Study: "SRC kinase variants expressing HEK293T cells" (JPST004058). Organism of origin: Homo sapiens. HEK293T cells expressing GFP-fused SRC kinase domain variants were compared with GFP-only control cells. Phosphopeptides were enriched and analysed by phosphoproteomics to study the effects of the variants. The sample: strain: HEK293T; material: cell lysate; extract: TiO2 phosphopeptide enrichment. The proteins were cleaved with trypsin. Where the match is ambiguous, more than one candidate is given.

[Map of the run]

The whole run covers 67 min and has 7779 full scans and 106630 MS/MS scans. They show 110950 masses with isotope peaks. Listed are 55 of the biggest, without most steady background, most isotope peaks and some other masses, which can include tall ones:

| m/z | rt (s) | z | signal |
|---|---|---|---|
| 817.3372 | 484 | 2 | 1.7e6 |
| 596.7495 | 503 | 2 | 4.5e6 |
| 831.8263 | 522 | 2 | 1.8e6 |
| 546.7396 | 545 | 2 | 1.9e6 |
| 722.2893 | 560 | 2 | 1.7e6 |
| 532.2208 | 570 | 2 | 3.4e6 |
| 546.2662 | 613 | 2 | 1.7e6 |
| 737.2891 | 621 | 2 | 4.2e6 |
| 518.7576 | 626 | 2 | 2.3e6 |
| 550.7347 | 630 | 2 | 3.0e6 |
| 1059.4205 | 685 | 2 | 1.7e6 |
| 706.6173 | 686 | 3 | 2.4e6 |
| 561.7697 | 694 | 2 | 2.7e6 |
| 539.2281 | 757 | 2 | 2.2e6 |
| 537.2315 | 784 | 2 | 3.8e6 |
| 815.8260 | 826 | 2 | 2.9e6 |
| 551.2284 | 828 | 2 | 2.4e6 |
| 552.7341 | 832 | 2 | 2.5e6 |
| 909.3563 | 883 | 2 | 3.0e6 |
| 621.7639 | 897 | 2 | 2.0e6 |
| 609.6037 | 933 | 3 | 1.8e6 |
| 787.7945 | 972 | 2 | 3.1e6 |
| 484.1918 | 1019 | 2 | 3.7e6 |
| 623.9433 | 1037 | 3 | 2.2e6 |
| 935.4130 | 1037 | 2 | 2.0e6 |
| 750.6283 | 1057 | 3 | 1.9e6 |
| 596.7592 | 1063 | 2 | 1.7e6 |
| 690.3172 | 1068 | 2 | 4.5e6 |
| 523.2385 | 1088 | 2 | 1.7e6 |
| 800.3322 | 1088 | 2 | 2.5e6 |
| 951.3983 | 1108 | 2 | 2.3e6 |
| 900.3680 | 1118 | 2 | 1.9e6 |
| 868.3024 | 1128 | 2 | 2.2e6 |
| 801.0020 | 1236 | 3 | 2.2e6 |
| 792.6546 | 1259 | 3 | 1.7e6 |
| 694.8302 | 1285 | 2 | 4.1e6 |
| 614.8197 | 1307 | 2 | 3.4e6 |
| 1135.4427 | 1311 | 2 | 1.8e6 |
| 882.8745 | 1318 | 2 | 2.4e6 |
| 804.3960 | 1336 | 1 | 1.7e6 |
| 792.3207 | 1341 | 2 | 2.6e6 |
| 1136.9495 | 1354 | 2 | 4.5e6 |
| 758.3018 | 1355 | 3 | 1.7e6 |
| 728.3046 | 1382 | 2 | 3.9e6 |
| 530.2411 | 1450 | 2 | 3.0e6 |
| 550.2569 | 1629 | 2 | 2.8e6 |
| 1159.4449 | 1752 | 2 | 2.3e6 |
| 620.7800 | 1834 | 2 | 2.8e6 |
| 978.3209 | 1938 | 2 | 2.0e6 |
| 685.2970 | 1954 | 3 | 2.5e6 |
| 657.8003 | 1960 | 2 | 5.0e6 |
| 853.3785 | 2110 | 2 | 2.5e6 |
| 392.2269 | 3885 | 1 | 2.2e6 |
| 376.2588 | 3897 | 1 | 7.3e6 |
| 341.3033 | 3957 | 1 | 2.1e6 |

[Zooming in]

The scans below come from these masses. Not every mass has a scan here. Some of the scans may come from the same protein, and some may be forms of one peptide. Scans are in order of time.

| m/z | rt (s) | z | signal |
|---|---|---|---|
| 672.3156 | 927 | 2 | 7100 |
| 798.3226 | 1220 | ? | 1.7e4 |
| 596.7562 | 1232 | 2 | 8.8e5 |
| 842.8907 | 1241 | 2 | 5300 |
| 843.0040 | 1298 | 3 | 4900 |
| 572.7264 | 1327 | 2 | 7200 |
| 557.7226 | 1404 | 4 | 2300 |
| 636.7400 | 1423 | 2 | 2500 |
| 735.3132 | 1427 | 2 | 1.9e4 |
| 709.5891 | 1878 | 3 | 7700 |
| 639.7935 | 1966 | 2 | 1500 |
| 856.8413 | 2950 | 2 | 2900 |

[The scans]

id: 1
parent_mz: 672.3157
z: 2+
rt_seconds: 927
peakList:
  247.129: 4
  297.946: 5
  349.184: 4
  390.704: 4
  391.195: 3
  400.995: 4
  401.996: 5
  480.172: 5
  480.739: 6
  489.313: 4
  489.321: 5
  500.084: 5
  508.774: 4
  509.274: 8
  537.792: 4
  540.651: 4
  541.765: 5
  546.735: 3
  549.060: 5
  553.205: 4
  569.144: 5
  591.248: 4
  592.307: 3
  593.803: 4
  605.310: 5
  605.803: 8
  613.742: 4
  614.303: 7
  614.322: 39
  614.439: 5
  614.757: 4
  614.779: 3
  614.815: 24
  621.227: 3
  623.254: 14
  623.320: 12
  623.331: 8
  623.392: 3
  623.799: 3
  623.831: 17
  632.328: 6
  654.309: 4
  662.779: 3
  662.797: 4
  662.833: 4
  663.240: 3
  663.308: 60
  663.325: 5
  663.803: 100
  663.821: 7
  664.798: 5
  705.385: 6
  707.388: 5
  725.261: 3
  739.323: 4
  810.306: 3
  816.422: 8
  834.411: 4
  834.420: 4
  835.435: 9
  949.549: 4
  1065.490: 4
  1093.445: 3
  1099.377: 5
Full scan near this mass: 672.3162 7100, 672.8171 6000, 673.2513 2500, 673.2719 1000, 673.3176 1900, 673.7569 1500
Peak annotations: y4 489.313, y6 +TD 705.385, y7 +E 834.420, y7-H2O 816.422, y9-H3PO4++ 508.774, b5-H2O 621.227, b9-NH3 1093.445, b9-H2O++ 546.735, prec-H3PO4++ 623.320, prec-H2O++ 663.308, prec-NH3++ 663.803
Peptide: QTS[+79.9663]IETDRVSK (probable); or QT[+79.9663]SIETDRVSK (outside chance)
Positional isomers that this scan does not fully resolve.
Source protein: Rab5 GDP/GTP exchange factor (RABGEF1, Q9UJ41)

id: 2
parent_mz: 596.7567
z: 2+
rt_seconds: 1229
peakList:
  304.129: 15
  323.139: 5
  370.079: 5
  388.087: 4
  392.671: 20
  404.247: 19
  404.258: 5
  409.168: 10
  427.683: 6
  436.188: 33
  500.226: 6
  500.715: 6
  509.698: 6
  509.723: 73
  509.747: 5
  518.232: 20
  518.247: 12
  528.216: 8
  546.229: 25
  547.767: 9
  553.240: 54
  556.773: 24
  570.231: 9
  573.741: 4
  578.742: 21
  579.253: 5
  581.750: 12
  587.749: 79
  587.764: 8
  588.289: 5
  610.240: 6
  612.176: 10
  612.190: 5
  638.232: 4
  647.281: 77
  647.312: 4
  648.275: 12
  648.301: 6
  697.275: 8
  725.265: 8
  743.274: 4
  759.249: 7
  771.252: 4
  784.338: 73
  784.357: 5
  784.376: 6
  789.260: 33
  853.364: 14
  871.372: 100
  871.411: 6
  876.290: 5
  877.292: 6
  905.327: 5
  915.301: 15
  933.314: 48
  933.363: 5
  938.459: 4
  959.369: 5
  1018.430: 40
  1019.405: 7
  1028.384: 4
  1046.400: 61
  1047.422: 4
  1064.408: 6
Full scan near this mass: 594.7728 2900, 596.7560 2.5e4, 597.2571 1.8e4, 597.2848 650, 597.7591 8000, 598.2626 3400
Peak annotations: y4 404.247, y5 +Y[+79.9663] 647.281, y6 +H 784.338, y6++ 392.671, y7 +S 871.372, y7++ 436.188, y8 +F 1018.430, y8++ 509.723, y9++ +S 553.240, b4 409.168, b5 +H 546.229, b6 +Y[+79.9663] 789.260, b7 +S 876.290, b8 +G 933.314, b9 +L 1046.400, y7-H2O 853.364, y8-H2O++ 500.715, b3-H2O 304.129, b5-H2O 528.216, b6-H2O 771.252, b8-H2O 915.301, b9-H2O 1028.384, a5 518.232, prec-H3PO4++ 547.767, prec-H2O++ 587.749, internal-Y[+79.9663]SG-H2O 370.079, internal-Y[+79.9663]SG 388.087
Peptide: SSFSHY[+79.9663]SGLK (secure)
Source protein: SERPINE1 mRNA-binding protein 1 (SERBP1, Q8NC51)

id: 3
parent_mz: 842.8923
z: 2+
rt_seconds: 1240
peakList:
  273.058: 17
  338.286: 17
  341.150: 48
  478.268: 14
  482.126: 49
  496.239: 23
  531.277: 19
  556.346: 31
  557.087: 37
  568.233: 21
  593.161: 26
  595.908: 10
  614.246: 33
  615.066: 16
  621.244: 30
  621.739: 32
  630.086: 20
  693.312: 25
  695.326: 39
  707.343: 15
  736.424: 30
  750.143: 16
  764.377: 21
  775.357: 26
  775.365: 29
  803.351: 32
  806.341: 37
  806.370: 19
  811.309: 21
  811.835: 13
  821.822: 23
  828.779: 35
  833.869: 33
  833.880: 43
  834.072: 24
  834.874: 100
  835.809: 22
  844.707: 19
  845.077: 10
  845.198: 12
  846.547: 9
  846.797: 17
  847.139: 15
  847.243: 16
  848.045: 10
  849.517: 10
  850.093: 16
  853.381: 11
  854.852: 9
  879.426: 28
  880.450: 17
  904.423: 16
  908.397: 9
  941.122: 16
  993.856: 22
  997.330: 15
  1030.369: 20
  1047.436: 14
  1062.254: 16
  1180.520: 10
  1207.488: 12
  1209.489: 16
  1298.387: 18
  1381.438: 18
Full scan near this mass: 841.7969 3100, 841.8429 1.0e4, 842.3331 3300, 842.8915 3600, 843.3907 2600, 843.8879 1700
Peak annotations: y4 478.268, y6 +ND 707.343, y8 +TA 879.426, y13++ 695.326, b8 806.341, b12 1207.488, prec-H2O++ 833.880
Peptide: HTGPNSPDTANDGFVR (probable)
Source protein: Heterogeneous nuclear ribonucleoprotein H (HNRNPH1, P31943) (or a close relative)

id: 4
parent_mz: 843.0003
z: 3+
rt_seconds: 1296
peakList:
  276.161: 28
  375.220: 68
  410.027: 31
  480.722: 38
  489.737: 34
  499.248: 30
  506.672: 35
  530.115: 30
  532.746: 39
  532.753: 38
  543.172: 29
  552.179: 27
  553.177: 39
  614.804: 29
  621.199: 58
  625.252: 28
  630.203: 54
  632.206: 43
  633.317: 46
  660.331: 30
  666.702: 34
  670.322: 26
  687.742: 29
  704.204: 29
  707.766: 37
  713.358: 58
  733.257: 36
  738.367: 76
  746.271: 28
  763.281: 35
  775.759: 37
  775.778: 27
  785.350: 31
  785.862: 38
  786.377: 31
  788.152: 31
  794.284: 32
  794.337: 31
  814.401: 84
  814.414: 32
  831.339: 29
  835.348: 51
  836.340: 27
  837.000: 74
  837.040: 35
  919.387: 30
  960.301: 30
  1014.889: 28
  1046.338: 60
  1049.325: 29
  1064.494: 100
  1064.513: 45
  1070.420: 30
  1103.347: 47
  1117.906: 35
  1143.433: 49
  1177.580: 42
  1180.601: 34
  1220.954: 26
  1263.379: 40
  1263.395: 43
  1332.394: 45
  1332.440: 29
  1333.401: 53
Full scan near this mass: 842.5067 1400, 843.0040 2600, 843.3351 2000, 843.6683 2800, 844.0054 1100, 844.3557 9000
Peak annotations: y3 +VEK 375.220, y6 +NSH 713.358, y7 +T 814.401, y9 +SY 1064.494, y9++ 532.753, y10 +L 1177.580, y17++ 1014.889, y19++ +QE 1143.433, b10 1103.347, b11 +C[+57.0215] 1263.379, y8-NH3++ 480.722, b12-H2O 1332.394, b20-NH3++ 1117.906, prec-H2O+++ 837.000, b12-H2O iso1 1333.401
Peptide: PGSQEGC[+57.0215]Y[+79.9663]SGC[+57.0215]SLSYTNSHVEK (probable)
Source protein: Afadin- and alpha-actinin-binding protein (SSX2IP, Q9Y2D8)

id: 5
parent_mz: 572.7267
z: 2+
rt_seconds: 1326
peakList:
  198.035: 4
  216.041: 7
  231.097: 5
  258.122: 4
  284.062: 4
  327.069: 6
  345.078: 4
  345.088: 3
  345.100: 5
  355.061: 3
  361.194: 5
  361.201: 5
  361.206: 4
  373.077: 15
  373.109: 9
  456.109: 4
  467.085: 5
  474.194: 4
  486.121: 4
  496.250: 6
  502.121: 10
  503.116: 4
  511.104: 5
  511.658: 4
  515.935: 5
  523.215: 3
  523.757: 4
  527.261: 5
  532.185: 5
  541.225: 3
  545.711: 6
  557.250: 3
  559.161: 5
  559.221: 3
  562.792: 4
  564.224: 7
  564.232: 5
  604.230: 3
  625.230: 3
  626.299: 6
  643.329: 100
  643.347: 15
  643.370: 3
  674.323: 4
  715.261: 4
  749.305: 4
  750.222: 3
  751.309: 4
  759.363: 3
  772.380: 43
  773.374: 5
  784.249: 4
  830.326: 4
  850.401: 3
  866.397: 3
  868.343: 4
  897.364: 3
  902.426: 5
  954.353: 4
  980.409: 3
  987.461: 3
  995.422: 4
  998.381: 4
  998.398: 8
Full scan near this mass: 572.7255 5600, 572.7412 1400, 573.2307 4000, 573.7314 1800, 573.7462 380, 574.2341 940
Peak annotations: y2 +WR 361.201, y5 +PNA 643.329, y6 +E 772.380, b2 +Y[+79.9663]E 373.077, b3 +E 502.121, b6 +PNA 784.249, y5-NH3 626.299, a1 216.041, a2 345.088, prec-NH3++ 564.224, internal-AW 258.122
Peptide: Y[+79.9663]EEPNAWR (probable)
Source protein: ATP-dependent RNA helicase DHX8 (DHX8, Q14562)

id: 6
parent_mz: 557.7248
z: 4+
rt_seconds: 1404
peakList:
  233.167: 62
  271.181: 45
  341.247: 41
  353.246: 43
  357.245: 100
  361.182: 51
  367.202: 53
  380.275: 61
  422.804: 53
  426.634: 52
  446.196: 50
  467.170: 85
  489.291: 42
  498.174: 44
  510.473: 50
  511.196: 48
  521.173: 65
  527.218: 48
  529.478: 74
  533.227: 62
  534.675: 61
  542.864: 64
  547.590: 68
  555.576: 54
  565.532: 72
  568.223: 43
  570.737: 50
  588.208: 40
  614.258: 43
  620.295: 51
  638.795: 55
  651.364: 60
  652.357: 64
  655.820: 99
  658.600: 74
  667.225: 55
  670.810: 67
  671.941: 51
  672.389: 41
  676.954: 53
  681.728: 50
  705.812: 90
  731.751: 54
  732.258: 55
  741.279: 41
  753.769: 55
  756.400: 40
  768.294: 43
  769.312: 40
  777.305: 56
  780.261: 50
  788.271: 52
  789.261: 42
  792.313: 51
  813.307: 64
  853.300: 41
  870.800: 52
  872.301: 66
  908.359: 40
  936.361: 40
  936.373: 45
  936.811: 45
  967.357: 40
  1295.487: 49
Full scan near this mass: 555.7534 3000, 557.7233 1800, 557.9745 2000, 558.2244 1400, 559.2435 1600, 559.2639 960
Peak annotations: y3 +PIK 357.245, b13++ 870.800, prec-H3PO4++++ 533.227
Peptide: THHC[+57.0215]SEEKEDEDY[+79.9663]MPIK (outside chance); or T[+79.9663]HHC[+57.0215]SEEKEDEDYMPIK (outside chance); or THHC[+57.0215]S[+79.9663]EEKEDEDYMPIK (outside chance)
Positional isomers that this scan does not fully resolve.
Source protein: Peptidyl-prolyl cis-trans isomerase-like 4 (PPIL4, Q8WUA2), if the peptide is right

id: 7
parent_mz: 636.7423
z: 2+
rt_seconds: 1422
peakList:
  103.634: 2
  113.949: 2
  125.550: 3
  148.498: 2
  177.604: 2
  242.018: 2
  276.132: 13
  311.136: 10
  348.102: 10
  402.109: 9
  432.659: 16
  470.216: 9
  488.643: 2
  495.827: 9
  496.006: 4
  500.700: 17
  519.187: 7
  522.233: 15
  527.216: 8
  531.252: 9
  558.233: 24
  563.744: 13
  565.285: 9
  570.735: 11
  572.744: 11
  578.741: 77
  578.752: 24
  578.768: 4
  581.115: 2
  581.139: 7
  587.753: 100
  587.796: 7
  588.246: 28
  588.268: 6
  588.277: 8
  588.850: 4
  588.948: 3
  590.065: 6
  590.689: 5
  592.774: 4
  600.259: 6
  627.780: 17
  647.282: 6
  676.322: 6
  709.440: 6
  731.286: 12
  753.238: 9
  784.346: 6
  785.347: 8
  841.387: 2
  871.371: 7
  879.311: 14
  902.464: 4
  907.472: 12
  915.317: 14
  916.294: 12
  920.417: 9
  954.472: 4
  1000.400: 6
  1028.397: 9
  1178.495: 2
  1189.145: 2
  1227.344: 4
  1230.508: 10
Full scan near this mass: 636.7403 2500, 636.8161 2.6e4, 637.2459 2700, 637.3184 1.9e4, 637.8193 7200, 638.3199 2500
Compared with scan 2, the neutral mass is about 79.97 Da heavier. Shared peaks include scan 2's y5, y6 and y7.
Peak annotations: y5 647.282, y6 +H 784.346, y7 +S 871.371, b3 +S[+79.9663]SF 402.109, b8-H3PO4 915.317, b9-H3PO4 1028.397, prec-H3PO4++ 587.753
Peptide: S[+79.9663]SFSHY[+79.9663]SGLK (probable); or SS[+79.9663]FSHY[+79.9663]SGLK (outside chance); or S[+79.9663]SFSHYS[+79.9663]GLK (outside chance)
Positional isomers that this scan does not fully resolve.
Source protein: SERPINE1 mRNA-binding protein 1 (SERBP1, Q8NC51)

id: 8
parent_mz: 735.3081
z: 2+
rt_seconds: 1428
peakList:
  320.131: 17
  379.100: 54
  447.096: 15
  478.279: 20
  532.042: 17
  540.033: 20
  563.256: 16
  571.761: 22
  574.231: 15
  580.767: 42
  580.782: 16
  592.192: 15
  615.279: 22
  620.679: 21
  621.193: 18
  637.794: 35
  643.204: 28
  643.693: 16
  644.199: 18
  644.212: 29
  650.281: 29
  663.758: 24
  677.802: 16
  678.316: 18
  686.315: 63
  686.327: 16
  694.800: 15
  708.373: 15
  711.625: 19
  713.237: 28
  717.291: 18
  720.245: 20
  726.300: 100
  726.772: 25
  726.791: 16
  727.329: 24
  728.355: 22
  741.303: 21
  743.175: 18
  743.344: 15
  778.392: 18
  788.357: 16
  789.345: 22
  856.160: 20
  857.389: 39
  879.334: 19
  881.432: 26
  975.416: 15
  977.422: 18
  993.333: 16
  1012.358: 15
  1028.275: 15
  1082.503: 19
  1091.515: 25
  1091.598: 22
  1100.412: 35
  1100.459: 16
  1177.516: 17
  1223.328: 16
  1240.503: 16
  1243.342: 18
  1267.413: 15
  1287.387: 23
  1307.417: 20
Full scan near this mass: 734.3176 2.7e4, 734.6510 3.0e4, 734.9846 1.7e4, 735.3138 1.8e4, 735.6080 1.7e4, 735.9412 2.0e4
Peak annotations: y4 478.279, y7 +AND 778.392, y10 +PDT 1091.515, b3 +PNS[+79.9663] 379.100, y9-NH3 977.422, y11-H2O 1240.503, y11-H3PO4++ 580.767, y12-H3PO4++ 637.794, prec-H3PO4++ 686.315, prec-H2O++ 726.300, prec-NH3++ 726.791
Peptide: PNS[+79.9663]PDTANDGFVR (favoured)
Source protein: Heterogeneous nuclear ribonucleoprotein H (HNRNPH1, P31943) (or a close relative), if the peptide is right

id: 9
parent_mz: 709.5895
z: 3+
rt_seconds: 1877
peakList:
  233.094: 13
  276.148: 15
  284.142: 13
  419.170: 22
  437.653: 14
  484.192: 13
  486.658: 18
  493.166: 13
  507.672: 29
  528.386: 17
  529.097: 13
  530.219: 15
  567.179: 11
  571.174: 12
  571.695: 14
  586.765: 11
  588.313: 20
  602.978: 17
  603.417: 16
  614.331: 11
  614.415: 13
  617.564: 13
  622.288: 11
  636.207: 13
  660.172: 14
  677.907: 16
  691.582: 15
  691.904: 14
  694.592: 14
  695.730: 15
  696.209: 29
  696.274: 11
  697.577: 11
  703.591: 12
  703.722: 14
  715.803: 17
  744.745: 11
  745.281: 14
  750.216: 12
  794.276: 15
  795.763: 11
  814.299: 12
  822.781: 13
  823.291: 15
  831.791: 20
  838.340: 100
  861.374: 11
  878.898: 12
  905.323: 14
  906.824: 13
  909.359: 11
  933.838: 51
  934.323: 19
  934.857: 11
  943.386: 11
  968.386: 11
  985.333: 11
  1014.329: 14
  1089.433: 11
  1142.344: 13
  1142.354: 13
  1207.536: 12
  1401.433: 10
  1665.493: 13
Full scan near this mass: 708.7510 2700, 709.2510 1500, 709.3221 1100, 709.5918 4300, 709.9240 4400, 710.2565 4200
Peak annotations: y6 838.340, y7++ +E 484.192, y12++ 831.791, y13++ +F 905.323, y14++ +G 933.838, b13 1665.493, y11-H2O++ 794.276, y12-H2O++ 822.781, y12-NH3++ 823.291, b9-H2O 1142.354, b9-H2O++ 571.695, b10-H2O++ 636.207, a2 233.094, prec-H2O+++ 703.591
Peptide: EMGFGHY[+79.9663]EEEESC[+57.0215]WEK (probable)
Source protein: Peptidyl-prolyl cis-trans isomerase-like 4 (PPIL4, Q8WUA2)

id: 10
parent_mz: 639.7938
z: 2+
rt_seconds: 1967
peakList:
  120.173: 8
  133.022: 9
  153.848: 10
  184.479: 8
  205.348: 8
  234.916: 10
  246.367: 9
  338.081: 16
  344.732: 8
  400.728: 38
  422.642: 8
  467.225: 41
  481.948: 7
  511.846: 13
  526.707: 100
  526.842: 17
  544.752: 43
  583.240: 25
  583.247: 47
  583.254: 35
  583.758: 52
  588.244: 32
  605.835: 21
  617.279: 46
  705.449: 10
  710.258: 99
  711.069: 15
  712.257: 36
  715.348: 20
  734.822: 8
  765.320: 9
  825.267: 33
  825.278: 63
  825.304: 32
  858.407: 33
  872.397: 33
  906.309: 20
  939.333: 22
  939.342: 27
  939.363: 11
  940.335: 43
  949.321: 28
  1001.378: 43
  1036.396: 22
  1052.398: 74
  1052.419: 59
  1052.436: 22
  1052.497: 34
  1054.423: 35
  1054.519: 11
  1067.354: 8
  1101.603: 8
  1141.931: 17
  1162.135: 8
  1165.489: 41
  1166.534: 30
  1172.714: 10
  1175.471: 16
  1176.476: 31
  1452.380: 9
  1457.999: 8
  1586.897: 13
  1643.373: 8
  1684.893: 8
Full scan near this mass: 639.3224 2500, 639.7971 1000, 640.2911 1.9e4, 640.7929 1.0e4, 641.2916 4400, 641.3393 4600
Peak annotations: y3 +EYR 467.225, y4 +Y[+79.9663] 710.258, y5 +D 825.278, y6 +N 939.333, y7 +L 1052.398, y7++ 526.707, y8 +L 1165.489, y8++ 583.247
Peptide: ILLNDY[+79.9663]EYR (uncertain); or ILLNDYEY[+79.9663]R (outside chance)
Positional isomers that this scan does not fully resolve.
Source protein: Afadin- and alpha-actinin-binding protein (SSX2IP, Q9Y2D8)

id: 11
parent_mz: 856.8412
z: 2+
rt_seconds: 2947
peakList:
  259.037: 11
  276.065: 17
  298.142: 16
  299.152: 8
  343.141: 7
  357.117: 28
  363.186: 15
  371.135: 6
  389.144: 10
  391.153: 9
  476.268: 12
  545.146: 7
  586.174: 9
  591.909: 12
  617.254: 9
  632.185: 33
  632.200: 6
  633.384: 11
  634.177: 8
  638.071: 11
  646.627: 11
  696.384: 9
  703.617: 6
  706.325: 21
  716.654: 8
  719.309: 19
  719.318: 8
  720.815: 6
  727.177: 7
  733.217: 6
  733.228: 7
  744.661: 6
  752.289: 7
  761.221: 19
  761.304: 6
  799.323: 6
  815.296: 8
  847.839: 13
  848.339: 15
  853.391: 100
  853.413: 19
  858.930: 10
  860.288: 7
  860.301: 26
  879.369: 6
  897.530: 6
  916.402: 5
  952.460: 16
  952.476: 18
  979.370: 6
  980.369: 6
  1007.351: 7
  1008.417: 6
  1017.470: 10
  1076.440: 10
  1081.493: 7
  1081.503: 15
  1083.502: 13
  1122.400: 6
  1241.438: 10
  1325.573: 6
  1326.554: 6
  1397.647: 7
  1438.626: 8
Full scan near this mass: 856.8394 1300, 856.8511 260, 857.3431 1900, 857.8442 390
Peak annotations: y3 +ESK 363.186, y4 +L 476.268, y6 +DD 706.325, y7 +F 853.391, y8 +V 952.460, y9 +E 1081.503, y11++ +LY[+79.9663] 719.309, y12++ +C[+57.0215] 799.323, b2 +DC[+57.0215] 276.065, b3 +L 389.144, b4 +Y[+79.9663] 632.185, b5 +E 761.221, b6 +V 860.288, b7 +F 1007.351, b8 +D 1122.400, b3-H2O 371.135, a5 733.228, prec-H2O++ 847.839, prec-NH3++ 848.339
Peptide: DC[+57.0215]LY[+79.9663]EVFDDLESK (secure)
Source protein: Protein FAM118B (FAM118B, Q9BPY3)

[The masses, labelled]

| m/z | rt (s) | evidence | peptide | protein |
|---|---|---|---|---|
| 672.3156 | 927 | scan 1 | QTS[+79.9663]IETDRVSK (site uncertain) | RABGEF1 |
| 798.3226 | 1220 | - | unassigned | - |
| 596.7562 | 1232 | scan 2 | SSFSHY[+79.9663]SGLK | SERBP1 |
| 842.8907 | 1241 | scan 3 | HTGPNSPDTANDGFVR | HNRNPH1 (or a close relative) |
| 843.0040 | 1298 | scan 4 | PGSQEGC[+57.0215]Y[+79.9663]SGC[+57.0215]SLSYTNSHVEK | SSX2IP |
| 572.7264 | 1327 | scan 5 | Y[+79.9663]EEPNAWR | DHX8 |
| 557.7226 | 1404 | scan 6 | THHC[+57.0215]SEEKEDEDY[+79.9663]MPIK (only a guess) | PPIL4, if the peptide is right |
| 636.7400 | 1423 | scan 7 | S[+79.9663]SFSHY[+79.9663]SGLK (site uncertain) | SERBP1 |
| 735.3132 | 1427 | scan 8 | PNS[+79.9663]PDTANDGFVR (uncertain) | HNRNPH1 (or a close relative), if the peptide is right |
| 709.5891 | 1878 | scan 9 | EMGFGHY[+79.9663]EEEESC[+57.0215]WEK | PPIL4 |
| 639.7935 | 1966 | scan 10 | ILLNDY[+79.9663]EYR (site uncertain) | SSX2IP |
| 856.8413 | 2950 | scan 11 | DC[+57.0215]LY[+79.9663]EVFDDLESK | FAM118B |

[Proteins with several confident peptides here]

- Scans 4 and 10: 2 peptides of Afadin- and alpha-actinin-binding protein (SSX2IP, Q9Y2D8). These scans cover residues 258-266 and 589-610 of its 614 residues.